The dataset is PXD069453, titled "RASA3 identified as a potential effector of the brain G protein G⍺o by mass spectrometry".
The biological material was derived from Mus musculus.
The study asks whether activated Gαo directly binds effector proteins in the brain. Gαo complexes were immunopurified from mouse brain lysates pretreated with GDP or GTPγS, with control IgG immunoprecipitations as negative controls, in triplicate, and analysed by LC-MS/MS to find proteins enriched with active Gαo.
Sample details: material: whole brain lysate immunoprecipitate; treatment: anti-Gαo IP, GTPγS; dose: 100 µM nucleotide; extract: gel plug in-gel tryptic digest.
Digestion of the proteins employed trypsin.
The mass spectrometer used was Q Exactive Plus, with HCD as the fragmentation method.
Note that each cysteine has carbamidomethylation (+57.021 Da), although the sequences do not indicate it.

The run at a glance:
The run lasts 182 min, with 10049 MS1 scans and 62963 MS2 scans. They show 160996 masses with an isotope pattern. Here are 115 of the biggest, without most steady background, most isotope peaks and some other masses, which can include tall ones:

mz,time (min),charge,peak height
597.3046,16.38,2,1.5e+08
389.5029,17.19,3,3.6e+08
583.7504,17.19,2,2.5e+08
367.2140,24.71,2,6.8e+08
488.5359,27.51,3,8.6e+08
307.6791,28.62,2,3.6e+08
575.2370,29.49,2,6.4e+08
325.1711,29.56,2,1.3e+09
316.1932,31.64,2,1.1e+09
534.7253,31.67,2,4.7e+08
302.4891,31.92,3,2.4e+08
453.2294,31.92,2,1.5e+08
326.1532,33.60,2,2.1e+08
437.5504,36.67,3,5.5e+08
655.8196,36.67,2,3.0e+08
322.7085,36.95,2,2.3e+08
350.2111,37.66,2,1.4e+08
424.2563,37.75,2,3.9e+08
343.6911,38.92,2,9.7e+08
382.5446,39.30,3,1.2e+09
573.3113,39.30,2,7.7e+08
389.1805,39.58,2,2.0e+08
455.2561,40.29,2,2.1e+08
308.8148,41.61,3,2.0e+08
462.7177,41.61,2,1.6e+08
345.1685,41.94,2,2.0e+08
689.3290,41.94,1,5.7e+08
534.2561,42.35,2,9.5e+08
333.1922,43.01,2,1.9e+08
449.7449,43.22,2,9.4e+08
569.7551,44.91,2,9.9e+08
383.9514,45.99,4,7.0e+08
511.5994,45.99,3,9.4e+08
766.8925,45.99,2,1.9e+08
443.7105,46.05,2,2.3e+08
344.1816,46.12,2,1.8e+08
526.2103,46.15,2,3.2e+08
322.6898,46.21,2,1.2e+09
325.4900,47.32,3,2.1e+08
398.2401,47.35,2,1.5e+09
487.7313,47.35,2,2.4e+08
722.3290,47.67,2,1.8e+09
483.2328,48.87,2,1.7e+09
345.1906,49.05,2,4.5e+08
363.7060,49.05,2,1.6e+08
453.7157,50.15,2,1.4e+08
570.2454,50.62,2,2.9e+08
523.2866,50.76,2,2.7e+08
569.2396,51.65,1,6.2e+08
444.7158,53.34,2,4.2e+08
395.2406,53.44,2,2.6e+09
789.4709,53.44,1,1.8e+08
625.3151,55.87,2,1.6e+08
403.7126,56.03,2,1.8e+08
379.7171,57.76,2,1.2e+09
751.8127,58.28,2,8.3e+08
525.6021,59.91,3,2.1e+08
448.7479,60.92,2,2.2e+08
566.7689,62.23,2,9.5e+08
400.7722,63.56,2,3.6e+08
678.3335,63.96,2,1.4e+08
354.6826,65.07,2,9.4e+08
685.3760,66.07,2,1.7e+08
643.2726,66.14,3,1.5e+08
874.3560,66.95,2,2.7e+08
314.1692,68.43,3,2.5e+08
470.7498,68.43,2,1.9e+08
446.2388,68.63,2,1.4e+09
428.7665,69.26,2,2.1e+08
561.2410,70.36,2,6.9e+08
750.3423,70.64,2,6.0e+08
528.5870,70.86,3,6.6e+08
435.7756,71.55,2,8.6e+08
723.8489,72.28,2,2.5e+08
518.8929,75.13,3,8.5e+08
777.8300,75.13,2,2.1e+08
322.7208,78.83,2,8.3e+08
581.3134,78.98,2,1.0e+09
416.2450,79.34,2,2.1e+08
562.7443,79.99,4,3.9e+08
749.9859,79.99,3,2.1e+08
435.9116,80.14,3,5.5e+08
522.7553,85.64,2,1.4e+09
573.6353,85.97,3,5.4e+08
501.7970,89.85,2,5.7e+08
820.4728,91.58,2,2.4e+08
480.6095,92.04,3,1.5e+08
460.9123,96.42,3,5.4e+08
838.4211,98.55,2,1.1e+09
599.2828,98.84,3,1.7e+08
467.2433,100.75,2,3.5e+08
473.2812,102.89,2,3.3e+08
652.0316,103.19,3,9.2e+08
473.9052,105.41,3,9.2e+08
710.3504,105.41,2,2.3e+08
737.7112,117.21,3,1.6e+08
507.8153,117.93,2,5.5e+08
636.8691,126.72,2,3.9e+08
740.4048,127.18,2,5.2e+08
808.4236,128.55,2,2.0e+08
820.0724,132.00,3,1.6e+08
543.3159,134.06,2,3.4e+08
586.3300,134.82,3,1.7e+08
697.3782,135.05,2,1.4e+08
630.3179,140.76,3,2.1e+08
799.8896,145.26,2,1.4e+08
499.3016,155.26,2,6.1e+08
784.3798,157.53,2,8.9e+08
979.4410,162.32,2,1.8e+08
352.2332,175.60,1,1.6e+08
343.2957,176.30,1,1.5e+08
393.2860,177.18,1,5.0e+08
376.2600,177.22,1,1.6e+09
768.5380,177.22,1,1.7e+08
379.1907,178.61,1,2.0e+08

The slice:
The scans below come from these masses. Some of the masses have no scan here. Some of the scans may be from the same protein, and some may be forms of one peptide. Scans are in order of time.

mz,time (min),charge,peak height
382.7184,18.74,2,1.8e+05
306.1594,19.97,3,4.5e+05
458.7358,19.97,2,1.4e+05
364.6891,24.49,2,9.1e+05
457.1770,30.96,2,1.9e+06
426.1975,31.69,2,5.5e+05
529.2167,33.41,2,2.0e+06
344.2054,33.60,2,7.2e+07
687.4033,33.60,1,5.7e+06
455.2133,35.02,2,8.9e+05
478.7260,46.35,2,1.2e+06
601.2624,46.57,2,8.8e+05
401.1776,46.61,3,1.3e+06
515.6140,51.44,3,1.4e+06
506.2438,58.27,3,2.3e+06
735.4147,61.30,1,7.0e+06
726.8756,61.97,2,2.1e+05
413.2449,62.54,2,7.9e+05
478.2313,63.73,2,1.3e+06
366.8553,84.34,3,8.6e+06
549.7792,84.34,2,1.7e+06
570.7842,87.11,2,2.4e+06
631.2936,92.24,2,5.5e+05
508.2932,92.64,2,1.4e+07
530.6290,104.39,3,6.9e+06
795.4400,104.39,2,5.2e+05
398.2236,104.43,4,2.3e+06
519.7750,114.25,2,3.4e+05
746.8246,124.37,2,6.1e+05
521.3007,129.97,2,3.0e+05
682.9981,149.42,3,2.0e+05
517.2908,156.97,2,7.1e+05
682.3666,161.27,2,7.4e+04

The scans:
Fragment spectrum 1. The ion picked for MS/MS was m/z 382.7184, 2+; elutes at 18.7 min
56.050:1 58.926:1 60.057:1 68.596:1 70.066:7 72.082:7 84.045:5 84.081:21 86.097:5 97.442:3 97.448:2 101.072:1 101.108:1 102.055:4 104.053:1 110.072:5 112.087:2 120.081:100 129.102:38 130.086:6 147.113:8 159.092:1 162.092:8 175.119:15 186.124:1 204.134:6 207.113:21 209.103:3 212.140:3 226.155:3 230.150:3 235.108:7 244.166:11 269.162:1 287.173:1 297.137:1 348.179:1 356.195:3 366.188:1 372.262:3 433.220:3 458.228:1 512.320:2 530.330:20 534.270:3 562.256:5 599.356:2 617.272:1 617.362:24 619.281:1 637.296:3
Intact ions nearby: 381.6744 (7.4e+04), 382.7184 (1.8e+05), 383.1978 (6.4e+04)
Peptide call: FSGTKPK [99%]
Assignments:
70.066 → immonium P
84.081 → immonium K-NH3
101.108 → immonium K
120.081 → immonium F
129.102 → y1-H2O
130.086 → y1-NH3
147.113 → y1
207.113 → a2
212.140 → internal TK-H2O
226.155 → y2-H2O
230.150 → internal TK
235.108 → b2
244.166 → y2
269.162 → internal GTK-H2O
287.173 → internal GTK
372.262 → y3
512.320 → y5-H2O
530.330 → y5
599.356 → y6-H2O
617.362 → y6

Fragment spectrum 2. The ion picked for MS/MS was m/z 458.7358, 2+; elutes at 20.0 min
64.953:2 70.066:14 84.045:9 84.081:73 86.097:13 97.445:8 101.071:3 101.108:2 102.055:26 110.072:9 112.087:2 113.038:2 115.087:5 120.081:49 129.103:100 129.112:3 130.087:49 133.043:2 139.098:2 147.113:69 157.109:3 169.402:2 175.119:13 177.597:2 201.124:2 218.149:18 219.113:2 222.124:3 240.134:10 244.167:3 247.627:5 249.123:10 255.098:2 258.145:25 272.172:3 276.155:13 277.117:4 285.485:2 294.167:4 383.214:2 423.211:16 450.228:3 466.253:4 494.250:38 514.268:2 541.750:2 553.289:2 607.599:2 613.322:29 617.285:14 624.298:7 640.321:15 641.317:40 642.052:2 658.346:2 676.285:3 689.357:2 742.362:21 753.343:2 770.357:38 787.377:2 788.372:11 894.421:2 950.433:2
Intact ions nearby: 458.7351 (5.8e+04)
Peptide call: RHEAFEK [95%]
Assignments:
84.045 → immonium E-H2O
84.081 → immonium K-NH3
101.108 → immonium K
102.055 → immonium E
110.072 → immonium H
112.087 → immonium R-NH3
120.081 → immonium F
129.103 → y1-H2O
129.112 → a1
130.087 → y1-NH3
147.113 → y1
219.113 → internal AF
247.627 → b4^2
249.123 → internal FE-CO
258.145 → y2-H2O
276.155 → y2
277.117 → internal FE
294.167 → b2
423.211 → b3
450.228 → prec-NH3^2
466.253 → a4
494.250 → b4
613.322 → a5
624.298 → b5-NH3
641.317 → b5
742.362 → y6-H2O
770.357 → b6

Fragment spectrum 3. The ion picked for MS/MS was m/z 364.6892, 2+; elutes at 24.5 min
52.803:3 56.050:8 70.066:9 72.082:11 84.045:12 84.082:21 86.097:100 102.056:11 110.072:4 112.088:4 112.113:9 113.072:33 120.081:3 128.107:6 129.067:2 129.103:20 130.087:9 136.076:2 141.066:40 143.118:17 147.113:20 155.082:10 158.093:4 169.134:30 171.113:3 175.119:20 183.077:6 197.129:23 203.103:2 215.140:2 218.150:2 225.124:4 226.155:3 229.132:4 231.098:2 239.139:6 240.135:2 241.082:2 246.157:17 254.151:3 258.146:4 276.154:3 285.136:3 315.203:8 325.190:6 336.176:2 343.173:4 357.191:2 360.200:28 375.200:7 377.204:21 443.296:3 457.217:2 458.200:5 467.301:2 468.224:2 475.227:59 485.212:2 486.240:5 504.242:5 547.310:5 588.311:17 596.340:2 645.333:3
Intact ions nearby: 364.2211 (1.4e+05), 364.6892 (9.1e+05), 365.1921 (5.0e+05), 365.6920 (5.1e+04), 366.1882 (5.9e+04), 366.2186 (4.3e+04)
Peptide call: [Delta:H(2)C(2)]-GGLDNAR [90%]
Assignments:
56.050 → a1
84.045 → b1
86.097 → immonium L/I
112.088 → immonium R-NH3
113.072 → a2
141.066 → b2
143.118 → internal GL-CO
158.093 → y1-NH3
171.113 → internal GL
175.119 → y1
226.155 → a3
229.132 → y2-NH3
246.157 → y2
254.151 → b3
343.173 → y3-NH3
360.200 → y3
457.217 → y4-H2O
458.200 → y4-NH3
475.227 → y4
588.311 → y5
645.333 → y6

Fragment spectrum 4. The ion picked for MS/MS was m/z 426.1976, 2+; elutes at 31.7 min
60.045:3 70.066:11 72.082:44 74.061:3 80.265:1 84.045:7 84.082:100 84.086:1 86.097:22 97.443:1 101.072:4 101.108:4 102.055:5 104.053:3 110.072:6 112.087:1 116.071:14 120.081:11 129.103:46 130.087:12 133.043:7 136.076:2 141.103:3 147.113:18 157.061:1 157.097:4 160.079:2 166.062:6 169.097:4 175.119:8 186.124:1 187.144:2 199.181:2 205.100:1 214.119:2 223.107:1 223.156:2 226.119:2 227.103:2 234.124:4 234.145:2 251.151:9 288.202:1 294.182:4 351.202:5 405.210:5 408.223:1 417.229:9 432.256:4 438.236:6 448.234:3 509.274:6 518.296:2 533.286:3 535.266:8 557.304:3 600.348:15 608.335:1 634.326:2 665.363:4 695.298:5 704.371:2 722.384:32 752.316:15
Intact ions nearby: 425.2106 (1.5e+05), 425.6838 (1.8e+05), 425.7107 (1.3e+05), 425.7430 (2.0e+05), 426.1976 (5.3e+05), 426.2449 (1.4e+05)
Peptide call: VGCSCIR [99%]
Assignments:
60.045 → immonium S
72.082 → immonium V
86.097 → immonium L/I
112.087 → immonium R-NH3
129.103 → a2
133.043 → immonium C(cam)
157.097 → b2
175.119 → y1
288.202 → y2
448.234 → y3
535.266 → y4
695.298 → y5
752.316 → y6

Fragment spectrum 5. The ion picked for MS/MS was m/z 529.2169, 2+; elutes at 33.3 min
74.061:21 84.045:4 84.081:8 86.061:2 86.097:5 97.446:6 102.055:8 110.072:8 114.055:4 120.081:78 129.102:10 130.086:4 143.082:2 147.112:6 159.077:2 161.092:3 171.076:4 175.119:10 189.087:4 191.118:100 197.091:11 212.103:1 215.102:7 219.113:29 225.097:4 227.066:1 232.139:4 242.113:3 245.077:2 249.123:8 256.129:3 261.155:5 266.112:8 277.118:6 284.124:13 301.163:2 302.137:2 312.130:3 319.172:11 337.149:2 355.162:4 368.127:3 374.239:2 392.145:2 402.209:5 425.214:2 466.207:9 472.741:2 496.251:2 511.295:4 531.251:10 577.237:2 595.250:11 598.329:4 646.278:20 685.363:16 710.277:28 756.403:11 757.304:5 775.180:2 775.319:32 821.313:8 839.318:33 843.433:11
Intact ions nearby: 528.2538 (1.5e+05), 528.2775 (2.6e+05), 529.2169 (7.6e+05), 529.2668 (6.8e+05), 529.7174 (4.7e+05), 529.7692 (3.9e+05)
Peptide call: AFEDEM[Oxidation]SGR [99%]
Assignments:
84.045 → immonium E-H2O
102.055 → immonium E
120.081 → immonium F
175.119 → y1
191.118 → a2
219.113 → b2
225.097 → y4-NH3^2
227.066 → internal ED-H2O
232.139 → y2
245.077 → internal ED
249.123 → internal FE-CO
277.118 → internal FE
301.163 → y3-H2O
319.172 → y3
392.145 → internal FED
402.209 → y4-CH4SO
466.207 → y4
531.251 → y5-CH4SO
577.237 → y5-H2O
595.250 → y5
646.278 → y6-CH4SO
710.277 → y6
775.319 → y7-CH4SO
821.313 → y7-H2O
839.318 → y7

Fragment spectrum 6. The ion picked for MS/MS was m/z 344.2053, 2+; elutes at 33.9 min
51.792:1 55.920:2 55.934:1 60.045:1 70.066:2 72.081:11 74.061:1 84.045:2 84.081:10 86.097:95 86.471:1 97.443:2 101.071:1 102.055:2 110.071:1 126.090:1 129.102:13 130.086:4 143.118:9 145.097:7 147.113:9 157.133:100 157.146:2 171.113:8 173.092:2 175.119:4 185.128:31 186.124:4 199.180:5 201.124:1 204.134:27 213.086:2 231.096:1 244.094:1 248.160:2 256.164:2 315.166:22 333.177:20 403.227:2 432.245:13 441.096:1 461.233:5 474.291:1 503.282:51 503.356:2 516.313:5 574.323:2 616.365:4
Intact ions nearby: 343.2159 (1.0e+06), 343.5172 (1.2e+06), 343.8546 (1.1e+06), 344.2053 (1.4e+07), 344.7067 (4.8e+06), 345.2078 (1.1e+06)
Peptide call: ALAVEGK [99%]
Assignments:
72.081 → immonium V
84.045 → immonium E-H2O
84.081 → immonium K-NH3
86.097 → immonium L/I
102.055 → immonium E
129.102 → y1-H2O
130.086 → y1-NH3
143.118 → internal AV-CO
147.113 → y1
157.133 → a2
171.113 → internal AV
185.128 → b2
186.124 → y2-H2O
204.134 → y2
256.164 → b3
315.166 → y3-H2O
333.177 → y3
432.245 → y4
503.282 → y5
616.365 → y6

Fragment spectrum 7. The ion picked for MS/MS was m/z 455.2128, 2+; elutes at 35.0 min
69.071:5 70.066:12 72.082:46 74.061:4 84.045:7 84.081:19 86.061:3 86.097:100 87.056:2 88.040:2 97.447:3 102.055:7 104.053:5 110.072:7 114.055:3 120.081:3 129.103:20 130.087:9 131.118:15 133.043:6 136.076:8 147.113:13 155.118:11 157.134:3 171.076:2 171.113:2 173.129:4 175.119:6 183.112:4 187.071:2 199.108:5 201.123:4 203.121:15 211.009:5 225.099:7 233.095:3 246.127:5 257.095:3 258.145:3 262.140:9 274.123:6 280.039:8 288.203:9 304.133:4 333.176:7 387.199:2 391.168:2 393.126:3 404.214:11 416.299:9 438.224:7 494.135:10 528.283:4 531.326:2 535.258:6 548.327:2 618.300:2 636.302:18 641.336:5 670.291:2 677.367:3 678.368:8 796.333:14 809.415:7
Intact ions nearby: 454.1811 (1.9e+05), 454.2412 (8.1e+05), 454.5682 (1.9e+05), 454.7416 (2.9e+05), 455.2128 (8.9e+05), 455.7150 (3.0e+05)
Peptide call: ICTMAADK [99%]
Assignments:
74.061 → immonium T
84.081 → immonium K-NH3
86.097 → immonium L/I
88.040 → immonium D
104.053 → immonium M
129.103 → y1-H2O
130.087 → y1-NH3
133.043 → immonium C(cam)
147.113 → y1
246.127 → a2
262.140 → y2
274.123 → b2
304.133 → internal TMA
333.176 → y3
393.126 → internal CTM
404.214 → y4
535.258 → y5
636.302 → y6
796.333 → y7

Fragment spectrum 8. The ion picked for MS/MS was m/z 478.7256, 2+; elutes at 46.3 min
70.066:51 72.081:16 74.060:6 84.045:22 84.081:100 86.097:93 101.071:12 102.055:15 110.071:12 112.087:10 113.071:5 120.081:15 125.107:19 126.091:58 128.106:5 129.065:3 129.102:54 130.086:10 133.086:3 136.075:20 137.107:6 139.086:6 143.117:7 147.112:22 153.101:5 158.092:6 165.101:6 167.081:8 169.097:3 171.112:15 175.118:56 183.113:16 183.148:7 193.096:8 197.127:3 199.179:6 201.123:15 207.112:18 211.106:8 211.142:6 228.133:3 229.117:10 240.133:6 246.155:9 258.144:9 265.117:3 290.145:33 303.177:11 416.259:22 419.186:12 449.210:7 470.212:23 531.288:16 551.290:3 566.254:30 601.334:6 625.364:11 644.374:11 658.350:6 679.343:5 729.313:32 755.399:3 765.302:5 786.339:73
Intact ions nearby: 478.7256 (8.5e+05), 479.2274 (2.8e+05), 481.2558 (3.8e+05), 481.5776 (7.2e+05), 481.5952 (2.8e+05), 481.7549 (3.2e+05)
Peptide call: [Acetyl]-KGYFEDR [90%]
Assignments:
84.045 → immonium E-H2O
84.081 → immonium K-NH3
102.055 → immonium E
112.087 → immonium R-NH3
120.081 → immonium F
136.075 → immonium Y
143.117 → a1
158.092 → y1-NH3
171.112 → b1
175.118 → y1
211.106 → b2-NH3
228.133 → b2
290.145 → y2
419.186 → y3
470.212 → prec-NH3^2
566.254 → y4
729.313 → y5
765.302 → b6-NH3
786.339 → y6

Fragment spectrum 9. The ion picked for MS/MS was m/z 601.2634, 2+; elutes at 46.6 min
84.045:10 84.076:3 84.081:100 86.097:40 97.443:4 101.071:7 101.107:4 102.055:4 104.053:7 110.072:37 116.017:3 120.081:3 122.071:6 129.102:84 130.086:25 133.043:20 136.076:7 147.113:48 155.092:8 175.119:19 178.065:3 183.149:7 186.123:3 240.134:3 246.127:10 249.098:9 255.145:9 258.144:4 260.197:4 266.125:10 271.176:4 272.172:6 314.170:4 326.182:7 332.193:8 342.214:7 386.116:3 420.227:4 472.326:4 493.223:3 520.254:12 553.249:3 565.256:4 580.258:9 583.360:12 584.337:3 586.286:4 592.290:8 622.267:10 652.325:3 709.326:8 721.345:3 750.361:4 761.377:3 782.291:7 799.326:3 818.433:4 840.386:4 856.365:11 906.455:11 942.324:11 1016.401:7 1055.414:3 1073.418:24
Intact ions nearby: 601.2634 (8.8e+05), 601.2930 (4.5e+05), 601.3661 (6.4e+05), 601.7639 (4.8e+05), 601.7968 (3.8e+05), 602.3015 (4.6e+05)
Peptide call: KGCFECCIK [99%]
Assignments:
84.045 → immonium E-H2O
84.081 → immonium K-NH3
86.097 → immonium L/I
101.107 → a1
102.055 → immonium E
120.081 → immonium F
129.102 → y1-H2O
130.086 → y1-NH3
133.043 → immonium C(cam)
147.113 → y1
186.123 → b2
260.197 → y2
420.227 → y3
493.223 → b4
580.258 → y4
622.267 → b5
782.291 → b6
856.365 → y6
942.324 → b7
1016.401 → y7
1055.414 → b8
1073.418 → y8

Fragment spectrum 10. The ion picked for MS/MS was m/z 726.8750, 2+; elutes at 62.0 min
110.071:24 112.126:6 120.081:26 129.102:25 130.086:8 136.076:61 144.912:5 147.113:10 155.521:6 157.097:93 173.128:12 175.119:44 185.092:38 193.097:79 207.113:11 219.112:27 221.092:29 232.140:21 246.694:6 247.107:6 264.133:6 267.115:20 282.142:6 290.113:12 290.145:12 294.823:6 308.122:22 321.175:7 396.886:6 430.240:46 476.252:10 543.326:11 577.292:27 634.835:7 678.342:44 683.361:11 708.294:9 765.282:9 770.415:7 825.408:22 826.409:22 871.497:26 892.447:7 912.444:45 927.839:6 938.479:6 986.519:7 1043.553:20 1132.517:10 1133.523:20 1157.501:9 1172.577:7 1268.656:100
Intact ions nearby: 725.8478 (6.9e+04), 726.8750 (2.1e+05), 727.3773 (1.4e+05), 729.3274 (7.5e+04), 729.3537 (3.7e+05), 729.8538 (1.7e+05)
Peptide call: SPPGAGDTQVLPASR [99%]
Assignments:
157.097 → a2
175.119 → y1
185.092 → b2
264.133 → b3-H2O
282.142 → b3
430.240 → y4
543.326 → y5
577.292 → y12-H2O^2
634.835 → y13^2
683.361 → y14^2
871.497 → y8
986.519 → y9
1043.553 → y10
1268.656 → y13

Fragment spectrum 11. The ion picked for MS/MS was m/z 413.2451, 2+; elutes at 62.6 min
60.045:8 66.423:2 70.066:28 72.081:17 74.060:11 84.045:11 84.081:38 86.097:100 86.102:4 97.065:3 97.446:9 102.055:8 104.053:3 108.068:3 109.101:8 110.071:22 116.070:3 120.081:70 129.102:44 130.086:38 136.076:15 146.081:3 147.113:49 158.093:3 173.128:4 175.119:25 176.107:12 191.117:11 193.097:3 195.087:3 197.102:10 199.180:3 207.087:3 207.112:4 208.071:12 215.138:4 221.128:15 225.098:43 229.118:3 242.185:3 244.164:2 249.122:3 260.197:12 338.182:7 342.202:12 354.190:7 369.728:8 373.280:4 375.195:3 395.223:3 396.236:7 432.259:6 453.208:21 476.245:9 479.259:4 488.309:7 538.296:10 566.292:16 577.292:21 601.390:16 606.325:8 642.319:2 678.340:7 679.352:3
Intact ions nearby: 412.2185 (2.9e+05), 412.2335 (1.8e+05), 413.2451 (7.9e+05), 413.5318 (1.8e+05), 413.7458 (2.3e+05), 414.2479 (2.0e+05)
Peptide call: SHLDLLK [98%]
Assignments:
60.045 → a1
84.081 → immonium K-NH3
86.097 → immonium L/I
110.071 → immonium H
129.102 → y1-H2O
130.086 → y1-NH3
147.113 → y1
197.102 → a2
207.087 → b2-H2O
225.098 → b2
229.118 → internal LD
242.185 → y2-H2O
260.197 → y2
338.182 → b3
342.202 → internal LDL
369.728 → y6^2
373.280 → y3
453.208 → b4
479.259 → internal HLDL
488.309 → y4
538.296 → a5
566.292 → b5
601.390 → y5

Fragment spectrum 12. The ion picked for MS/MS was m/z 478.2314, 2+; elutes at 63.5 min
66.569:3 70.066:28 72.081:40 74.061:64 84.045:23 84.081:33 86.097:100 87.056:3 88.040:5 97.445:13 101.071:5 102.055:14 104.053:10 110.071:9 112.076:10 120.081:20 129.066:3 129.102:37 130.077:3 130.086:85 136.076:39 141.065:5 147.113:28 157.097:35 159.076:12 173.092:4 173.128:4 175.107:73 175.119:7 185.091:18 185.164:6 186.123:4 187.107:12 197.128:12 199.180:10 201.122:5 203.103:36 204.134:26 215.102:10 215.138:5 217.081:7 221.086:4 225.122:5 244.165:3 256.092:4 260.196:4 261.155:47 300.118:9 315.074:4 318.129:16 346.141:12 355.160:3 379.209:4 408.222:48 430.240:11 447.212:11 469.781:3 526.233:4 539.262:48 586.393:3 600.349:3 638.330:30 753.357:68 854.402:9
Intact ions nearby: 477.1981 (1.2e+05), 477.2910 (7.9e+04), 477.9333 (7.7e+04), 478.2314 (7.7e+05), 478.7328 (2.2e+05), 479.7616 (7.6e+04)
Peptide call: TTDVMFGGK [99%]
Assignments:
72.081 → immonium V
74.061 → a1
84.081 → immonium K-NH3
88.040 → immonium D
104.053 → immonium M
120.081 → immonium F
129.102 → y1-H2O
130.086 → y1-NH3
147.113 → y1
175.107 → a2
185.091 → b2-H2O
186.123 → y2-H2O
187.107 → y2-NH3
203.103 → b2
204.134 → y2
215.102 → internal DV
217.081 → internal TD
261.155 → y3
300.118 → b3-H2O
318.129 → b3
346.141 → internal DVM
408.222 → y4
539.262 → y5
638.330 → y6
753.357 → y7
854.402 → y8

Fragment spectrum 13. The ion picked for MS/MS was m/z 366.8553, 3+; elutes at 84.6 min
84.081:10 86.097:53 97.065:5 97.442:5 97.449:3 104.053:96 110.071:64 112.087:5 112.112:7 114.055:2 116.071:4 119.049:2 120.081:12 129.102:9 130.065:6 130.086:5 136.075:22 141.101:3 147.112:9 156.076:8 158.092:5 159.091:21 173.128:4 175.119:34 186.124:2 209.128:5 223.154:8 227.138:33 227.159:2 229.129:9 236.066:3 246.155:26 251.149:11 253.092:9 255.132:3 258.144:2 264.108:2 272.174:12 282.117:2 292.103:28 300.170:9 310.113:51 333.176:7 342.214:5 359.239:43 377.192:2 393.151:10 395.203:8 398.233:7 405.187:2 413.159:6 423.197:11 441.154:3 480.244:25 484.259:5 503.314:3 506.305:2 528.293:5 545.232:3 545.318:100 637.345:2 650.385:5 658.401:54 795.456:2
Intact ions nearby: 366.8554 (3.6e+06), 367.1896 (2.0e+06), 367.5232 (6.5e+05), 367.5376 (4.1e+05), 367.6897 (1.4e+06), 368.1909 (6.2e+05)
Peptide call: MGDHLWIAR [99%]
Assignments:
86.097 → immonium L/I
104.053 → immonium M
110.071 → immonium H
112.087 → immonium R-NH3
158.092 → y1-NH3
159.091 → immonium W
175.119 → y1
223.154 → internal HL-CO
229.129 → y2-NH3
246.155 → y2
251.149 → internal HL
253.092 → internal DH
272.174 → internal LW-CO
300.170 → internal LW
310.113 → internal GDH
342.214 → y3-NH3
359.239 → y3
398.233 → y6^2
413.159 → a4
423.197 → internal GDHL
441.154 → b4
484.259 → y8^2
528.293 → y4-NH3
545.318 → y4
658.401 → y5
795.456 → y6

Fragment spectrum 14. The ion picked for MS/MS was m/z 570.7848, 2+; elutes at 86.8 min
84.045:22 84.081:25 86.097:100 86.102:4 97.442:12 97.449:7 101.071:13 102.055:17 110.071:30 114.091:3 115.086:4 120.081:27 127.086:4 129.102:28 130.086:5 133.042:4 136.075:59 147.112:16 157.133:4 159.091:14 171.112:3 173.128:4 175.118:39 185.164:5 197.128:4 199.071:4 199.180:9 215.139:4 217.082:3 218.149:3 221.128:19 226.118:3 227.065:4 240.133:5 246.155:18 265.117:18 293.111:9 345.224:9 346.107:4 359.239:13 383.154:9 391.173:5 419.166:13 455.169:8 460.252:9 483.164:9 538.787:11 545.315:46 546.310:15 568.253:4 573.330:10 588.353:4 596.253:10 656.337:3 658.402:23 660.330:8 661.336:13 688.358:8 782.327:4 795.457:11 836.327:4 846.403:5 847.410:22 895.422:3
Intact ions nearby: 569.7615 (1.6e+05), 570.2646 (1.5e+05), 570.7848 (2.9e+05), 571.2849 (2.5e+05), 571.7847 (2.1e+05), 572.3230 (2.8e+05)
Relative to scan 13, this peptide measures about 42.01 Da heavier. Recurring here: scan 13's y1, y2, y3, y4, y5 and y6. Shifted by that mass: that scan's b4 to 483.164.
Peptide call: [Delta:H(2)C(2)]-M[Oxidation]GDHLWIAR [80%]
Assignments:
86.097 → immonium L/I
110.071 → immonium H
159.091 → immonium W
175.118 → y1
246.155 → y2
346.107 → b3
359.239 → y3
419.166 → b4-CH4SO
455.169 → a4
483.164 → b4
538.787 → prec-CH4SO^2
545.315 → y4
568.253 → a5
596.253 → b5
658.402 → y5
782.327 → b6
795.457 → y6

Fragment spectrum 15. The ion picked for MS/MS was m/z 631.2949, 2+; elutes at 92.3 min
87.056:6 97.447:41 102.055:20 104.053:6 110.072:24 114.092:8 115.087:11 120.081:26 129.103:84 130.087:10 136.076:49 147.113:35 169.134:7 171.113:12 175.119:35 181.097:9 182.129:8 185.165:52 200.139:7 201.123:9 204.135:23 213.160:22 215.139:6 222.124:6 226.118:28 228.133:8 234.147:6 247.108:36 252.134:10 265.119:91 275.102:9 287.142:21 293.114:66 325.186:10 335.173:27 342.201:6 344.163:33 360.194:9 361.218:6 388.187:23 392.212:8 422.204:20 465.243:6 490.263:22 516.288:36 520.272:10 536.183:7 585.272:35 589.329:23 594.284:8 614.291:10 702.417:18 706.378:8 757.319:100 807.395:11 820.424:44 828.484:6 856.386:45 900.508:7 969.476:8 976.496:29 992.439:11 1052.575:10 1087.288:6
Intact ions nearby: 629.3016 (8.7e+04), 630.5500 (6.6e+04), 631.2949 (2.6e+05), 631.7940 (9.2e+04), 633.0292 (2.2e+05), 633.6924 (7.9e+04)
Peptide call: EYLVGDYSMGK [99%]
Assignments:
102.055 → a1
104.053 → immonium M
129.103 → y1-H2O
130.087 → y1-NH3
136.076 → immonium Y
147.113 → y1
185.165 → internal LV-CO
204.135 → y2
213.160 → internal LV
265.119 → a2
275.102 → b2-H2O
293.114 → b2
335.173 → y3
388.187 → b3-H2O
422.204 → y4
585.272 → y5
757.319 → y7
856.386 → y8
969.476 → y9

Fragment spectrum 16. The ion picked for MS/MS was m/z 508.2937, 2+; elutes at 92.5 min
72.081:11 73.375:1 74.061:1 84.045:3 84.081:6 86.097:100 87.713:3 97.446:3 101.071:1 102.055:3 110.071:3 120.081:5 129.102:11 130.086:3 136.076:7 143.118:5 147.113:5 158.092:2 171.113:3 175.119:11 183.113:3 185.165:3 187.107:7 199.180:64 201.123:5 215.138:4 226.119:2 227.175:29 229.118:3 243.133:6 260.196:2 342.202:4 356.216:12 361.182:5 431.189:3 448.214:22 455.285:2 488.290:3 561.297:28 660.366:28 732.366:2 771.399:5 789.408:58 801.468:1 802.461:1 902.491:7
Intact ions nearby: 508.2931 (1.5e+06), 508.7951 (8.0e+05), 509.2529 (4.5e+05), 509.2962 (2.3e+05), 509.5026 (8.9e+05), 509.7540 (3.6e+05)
Peptide call: LLEVLSGER [50%]; or LLEVISGER [50%]
The I/L forms fit the peaks equally well.
Assignments (first sequence):
72.081 → immonium V
84.045 → immonium E-H2O
86.097 → immonium L/I
102.055 → immonium E
158.092 → y1-NH3
175.119 → y1
183.113 → internal LS-H2O
199.180 → a2
201.123 → internal LS
215.138 → internal LE-CO
227.175 → b2
229.118 → internal EV
243.133 → internal LE
342.202 → internal LEV
356.216 → b3
361.182 → y3
431.189 → y4-NH3
448.214 → y4
455.285 → b4
561.297 → y5
660.366 → y6
771.399 → y7-H2O
789.408 → y7
902.491 → y8

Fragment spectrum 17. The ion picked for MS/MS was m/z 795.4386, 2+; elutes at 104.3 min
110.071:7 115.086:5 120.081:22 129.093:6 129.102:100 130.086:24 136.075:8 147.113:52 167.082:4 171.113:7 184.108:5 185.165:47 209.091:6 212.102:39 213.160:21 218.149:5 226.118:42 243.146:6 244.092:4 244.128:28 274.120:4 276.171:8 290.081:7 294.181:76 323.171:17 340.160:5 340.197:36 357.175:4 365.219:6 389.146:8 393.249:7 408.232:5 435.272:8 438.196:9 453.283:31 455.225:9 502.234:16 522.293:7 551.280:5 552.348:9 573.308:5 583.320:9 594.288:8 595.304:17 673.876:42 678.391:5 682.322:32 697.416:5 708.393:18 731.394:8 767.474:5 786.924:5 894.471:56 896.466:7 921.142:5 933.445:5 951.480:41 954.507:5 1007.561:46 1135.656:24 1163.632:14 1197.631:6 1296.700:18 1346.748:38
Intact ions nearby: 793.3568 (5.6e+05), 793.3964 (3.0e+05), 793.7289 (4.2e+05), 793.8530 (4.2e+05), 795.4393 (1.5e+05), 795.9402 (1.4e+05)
Peptide call: KDPNKLVLCEVFK [99%]
Assignments:
120.081 → immonium F
129.102 → y1-H2O
130.086 → y1-NH3
147.113 → y1
184.108 → internal PN-CO
185.165 → internal LV-CO
212.102 → internal PN
213.160 → internal LV
226.118 → b2-H2O
243.146 → internal NK
244.128 → b2
274.120 → internal LC
276.171 → y2-H2O
290.081 → internal CE
294.181 → y2
323.171 → b3-H2O
340.197 → internal PNK
389.146 → internal CEV
393.249 → y3
438.196 → b4-NH3
453.283 → internal PNKL
455.225 → b4
502.234 → internal VLCE
522.293 → y4
552.348 → internal PNKLV
583.320 → b5
673.876 → y11^2
678.391 → b6-H2O
682.322 → y5
731.394 → y12^2
786.924 → prec-NH3^2
894.471 → y7
1007.561 → y8
1135.656 → y9
1197.631 → b10
1296.700 → b11
1346.748 → y11

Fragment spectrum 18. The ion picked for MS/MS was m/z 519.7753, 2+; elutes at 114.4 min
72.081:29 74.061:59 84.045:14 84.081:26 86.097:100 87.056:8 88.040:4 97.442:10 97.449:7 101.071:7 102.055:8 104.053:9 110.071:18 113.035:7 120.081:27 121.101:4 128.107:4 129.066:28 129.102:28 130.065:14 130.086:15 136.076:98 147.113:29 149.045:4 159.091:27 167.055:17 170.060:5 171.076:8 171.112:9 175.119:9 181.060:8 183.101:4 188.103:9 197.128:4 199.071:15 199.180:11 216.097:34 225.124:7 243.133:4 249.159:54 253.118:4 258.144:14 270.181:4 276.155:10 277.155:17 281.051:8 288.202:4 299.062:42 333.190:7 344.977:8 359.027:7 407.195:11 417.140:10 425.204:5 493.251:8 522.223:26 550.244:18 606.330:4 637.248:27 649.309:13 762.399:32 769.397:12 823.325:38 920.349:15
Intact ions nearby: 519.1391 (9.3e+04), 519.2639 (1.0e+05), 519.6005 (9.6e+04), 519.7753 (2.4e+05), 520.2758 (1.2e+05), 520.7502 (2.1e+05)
Peptide call: YILVGCWK [98%]
Assignments:
72.081 → immonium V
84.081 → immonium K-NH3
86.097 → immonium L/I
129.102 → y1-H2O
130.086 → y1-NH3
136.076 → immonium Y
147.113 → y1
159.091 → immonium W
249.159 → a2
270.181 → internal LVG
277.155 → b2
333.190 → y2
550.244 → y4
649.309 → y5
762.399 → y6

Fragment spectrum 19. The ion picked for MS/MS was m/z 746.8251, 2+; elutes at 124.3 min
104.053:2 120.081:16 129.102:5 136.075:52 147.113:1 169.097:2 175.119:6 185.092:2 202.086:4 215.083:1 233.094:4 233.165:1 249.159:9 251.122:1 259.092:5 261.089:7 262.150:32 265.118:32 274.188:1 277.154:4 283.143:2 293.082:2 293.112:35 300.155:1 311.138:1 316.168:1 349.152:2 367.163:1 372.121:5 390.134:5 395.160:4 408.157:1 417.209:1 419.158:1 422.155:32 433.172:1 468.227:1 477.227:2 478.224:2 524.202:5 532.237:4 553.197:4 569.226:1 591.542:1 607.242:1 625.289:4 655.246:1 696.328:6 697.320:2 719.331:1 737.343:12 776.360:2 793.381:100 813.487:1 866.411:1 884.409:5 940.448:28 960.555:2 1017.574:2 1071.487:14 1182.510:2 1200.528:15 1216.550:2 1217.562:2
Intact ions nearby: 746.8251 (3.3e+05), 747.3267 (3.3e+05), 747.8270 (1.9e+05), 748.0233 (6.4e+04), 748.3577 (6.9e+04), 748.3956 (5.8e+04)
Peptide call: YEEMFPAFTDSR [99%]
Assignments:
104.053 → immonium M
120.081 → immonium F
136.075 → immonium Y
169.097 → internal PA
175.119 → y1
233.094 → internal EM-CO
259.092 → internal EE
261.089 → internal EM
262.150 → y2
265.118 → a2
293.112 → b2
372.121 → internal EEM-H2O
390.134 → internal EEM
408.157 → internal EMF
417.209 → internal PAFT
422.155 → b3
478.224 → y4
532.237 → internal PAFTD
553.197 → b4
625.289 → y5
696.328 → y6
776.360 → y7-NH3
793.381 → y7
940.448 → y8
1071.487 → y9
1182.510 → y10-H2O
1200.528 → y10

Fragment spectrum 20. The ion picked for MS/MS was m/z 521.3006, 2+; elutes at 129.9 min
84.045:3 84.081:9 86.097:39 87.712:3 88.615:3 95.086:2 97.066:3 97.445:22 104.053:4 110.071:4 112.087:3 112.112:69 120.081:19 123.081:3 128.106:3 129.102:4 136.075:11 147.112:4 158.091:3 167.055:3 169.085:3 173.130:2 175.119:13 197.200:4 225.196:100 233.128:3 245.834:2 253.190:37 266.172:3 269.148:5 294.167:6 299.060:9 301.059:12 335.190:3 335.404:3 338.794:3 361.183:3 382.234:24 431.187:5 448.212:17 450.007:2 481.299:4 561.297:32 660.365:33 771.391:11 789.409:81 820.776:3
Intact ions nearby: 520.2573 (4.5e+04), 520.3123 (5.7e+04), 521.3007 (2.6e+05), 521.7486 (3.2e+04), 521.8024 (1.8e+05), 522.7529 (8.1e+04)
Peptide call: [Delta:H(2)C(2)]-LLEVLSGER [45%]; or [Delta:H(2)C(2)]-LLEVISGER [45%]
The I/L forms fit the peaks equally well.
Assignments (first sequence):
84.045 → immonium E-H2O
86.097 → immonium L/I
112.087 → immonium R-NH3
112.112 → a1
158.091 → y1-NH3
175.119 → y1
225.196 → a2
253.190 → b2
361.183 → y3
382.234 → b3
431.187 → y4-NH3
448.212 → y4
481.299 → b4
561.297 → y5
660.365 → y6
771.391 → y7-H2O
789.409 → y7

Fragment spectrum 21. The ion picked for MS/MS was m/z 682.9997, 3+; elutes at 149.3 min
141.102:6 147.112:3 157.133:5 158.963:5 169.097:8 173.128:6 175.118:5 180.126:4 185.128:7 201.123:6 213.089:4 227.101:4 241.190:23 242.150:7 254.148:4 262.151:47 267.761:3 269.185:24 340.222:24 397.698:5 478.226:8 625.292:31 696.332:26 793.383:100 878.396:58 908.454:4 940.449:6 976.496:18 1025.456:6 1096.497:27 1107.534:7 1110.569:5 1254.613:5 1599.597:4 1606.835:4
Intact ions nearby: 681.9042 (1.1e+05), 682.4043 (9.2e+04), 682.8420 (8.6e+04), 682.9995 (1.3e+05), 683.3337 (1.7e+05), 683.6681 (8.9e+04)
Compared with scan 19, this peptide measures about 554.34 Da heavier. Shared peaks include that scan's y1, y2, y4, y5, y6, y7 and y8. Moved by the same mass: scan 19's b3 to 976.496 (b8 here), b4 to 1107.534 (b9 here).
Peptide call: LALEKYEEMFPAFTDSR [99%]
Assignments:
141.102 → internal PA-CO
157.133 → a2
169.097 → internal PA
175.118 → y1
185.128 → b2
262.151 → y2
478.226 → y4
625.292 → y5
696.332 → y6
793.383 → y7
940.449 → y8
976.496 → b8
1107.534 → b9
1254.613 → b10

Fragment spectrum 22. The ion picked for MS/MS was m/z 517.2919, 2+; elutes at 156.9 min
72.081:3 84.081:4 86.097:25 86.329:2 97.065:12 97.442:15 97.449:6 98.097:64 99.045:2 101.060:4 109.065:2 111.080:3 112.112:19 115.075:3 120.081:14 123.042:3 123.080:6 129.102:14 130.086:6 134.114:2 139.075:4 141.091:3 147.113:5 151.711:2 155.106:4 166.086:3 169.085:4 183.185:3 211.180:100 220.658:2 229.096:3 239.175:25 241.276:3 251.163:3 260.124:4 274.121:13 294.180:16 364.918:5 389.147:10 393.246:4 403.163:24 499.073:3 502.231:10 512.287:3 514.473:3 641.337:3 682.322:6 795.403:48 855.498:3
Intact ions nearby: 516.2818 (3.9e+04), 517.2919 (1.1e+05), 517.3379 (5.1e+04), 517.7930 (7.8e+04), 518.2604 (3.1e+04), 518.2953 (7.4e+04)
Relative to scan 17, the neutral mass is about 556.29 Da lighter. The peaks in common include scan 17's y1, y2, y3 and y5. Moved by the same mass: scan 17's b10 to 641.337 (b5 here).
Peptide call: [Delta:H(2)C(2)]-LVLCEVFK [85%]
Assignments:
72.081 → immonium V
84.081 → immonium K-NH3
86.097 → immonium L/I
112.112 → a1
120.081 → immonium F
129.102 → y1-H2O
130.086 → y1-NH3
147.113 → y1
211.180 → a2
239.175 → b2
274.121 → internal LC
294.180 → y2
389.147 → internal CEV
393.246 → y3
403.163 → internal LCE
502.231 → internal VLCE
512.287 → b4
641.337 → b5
682.322 → y5
795.403 → y6

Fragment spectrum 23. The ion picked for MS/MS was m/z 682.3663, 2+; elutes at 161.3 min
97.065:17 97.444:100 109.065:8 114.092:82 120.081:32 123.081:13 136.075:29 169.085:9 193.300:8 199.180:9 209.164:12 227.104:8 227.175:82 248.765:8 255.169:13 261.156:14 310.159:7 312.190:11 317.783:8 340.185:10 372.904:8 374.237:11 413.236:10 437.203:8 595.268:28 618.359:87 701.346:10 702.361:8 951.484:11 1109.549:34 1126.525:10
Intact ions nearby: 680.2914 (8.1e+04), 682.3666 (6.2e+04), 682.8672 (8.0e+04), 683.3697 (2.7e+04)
Peptide call: [Acetyl]-VLGTAFDPFLGGK [85%]
Assignments:
114.092 → a1
120.081 → immonium F
227.175 → a2
255.169 → b2
261.156 → y3
312.190 → b3
374.237 → y4
413.236 → b4
618.359 → y6
951.484 → y9
1109.549 → y11

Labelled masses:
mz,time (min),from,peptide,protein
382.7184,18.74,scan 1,FSGTKPK,Ugt8
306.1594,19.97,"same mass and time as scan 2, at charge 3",RHEAFEK,Sptbn1 (or a close relative)
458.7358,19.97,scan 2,RHEAFEK,Sptbn1 (or a close relative)
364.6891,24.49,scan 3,[Delta:H(2)C(2)]-GGLDNAR,Glul
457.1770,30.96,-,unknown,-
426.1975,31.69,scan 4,VGCSCIR,Arfgef3
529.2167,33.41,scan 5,AFEDEM[Oxidation]SGR,Sptbn1
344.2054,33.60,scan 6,ALAVEGK,Sptbn1
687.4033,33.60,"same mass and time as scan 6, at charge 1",ALAVEGK,Sptbn1
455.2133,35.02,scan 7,ICTMAADK,Arfgef3
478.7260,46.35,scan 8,[Acetyl]-KGYFEDR,Glul
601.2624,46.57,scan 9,KGCFECCIK,Gpm6a
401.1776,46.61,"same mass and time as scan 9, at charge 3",KGCFECCIK,Gpm6a
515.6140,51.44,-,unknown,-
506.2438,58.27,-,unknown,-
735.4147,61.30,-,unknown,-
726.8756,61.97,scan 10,SPPGAGDTQVLPASR,Retreg3
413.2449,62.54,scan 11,SHLDLLK,Arfgef3 (or a close relative)
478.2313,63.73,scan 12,TTDVMFGGK,Ahcyl1
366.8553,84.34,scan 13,MGDHLWIAR,Glul
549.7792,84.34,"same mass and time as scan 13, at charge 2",MGDHLWIAR,Glul
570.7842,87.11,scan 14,[Delta:H(2)C(2)]-M[Oxidation]GDHLWIAR (uncertain),"Glul, if the peptide is right"
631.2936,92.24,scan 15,EYLVGDYSMGK,Arfgef3
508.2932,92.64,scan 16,LLEVLSGER (I or L uncertain),Sptbn1 (or a close relative)
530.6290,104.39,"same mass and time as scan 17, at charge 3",KDPNKLVLCEVFK,Glul
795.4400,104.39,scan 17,KDPNKLVLCEVFK,Glul
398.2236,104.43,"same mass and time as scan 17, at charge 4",KDPNKLVLCEVFK,Glul
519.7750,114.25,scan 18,YILVGCWK,Arfgef3
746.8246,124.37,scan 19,YEEMFPAFTDSR,Napb
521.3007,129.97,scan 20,[Delta:H(2)C(2)]-LLEVLSGER (I or L uncertain),Sptbn1 (or a close relative)
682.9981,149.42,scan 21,LALEKYEEMFPAFTDSR,Napb
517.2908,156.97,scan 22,[Delta:H(2)C(2)]-LVLCEVFK,Glul
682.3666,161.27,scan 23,[Acetyl]-VLGTAFDPFLGGK,Hsph1

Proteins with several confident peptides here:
- Scans 2, 5, 6, 16 and 20: 4 peptides of Spectrin beta chain, non-erythrocytic 1 (Sptbn1, Q62261). These scans cover residues 91-99, 282-288, 682-690 and 2058-2064 of its 2363 residues. 2 of the peptides could also come from a close relative.
- Scans 3, 8, 13, 17 and 22: 5 peptides of Glutamine synthetase (Glul, P15105). These scans cover residues 91-103, 214-222, 292-298 and 334-340 of its 373 residues. Scan 14 may belong here too.
- Scans 4, 7, 11, 15 and 18: 5 peptides of Brefeldin A-inhibited guanine nucleotide-exchange protein 3 (Arfgef3, Q3UGY8). These scans cover residues 399-405, 859-866, 1311-1321, 1578-1584 and 2006-2013 of its 2170 residues. 1 of the peptides could also come from a close relative.
- Scans 19 and 21: 2 peptides of Beta-soluble NSF attachment protein (Napb, P28663). These scans cover residues 223-239 of its 298 residues.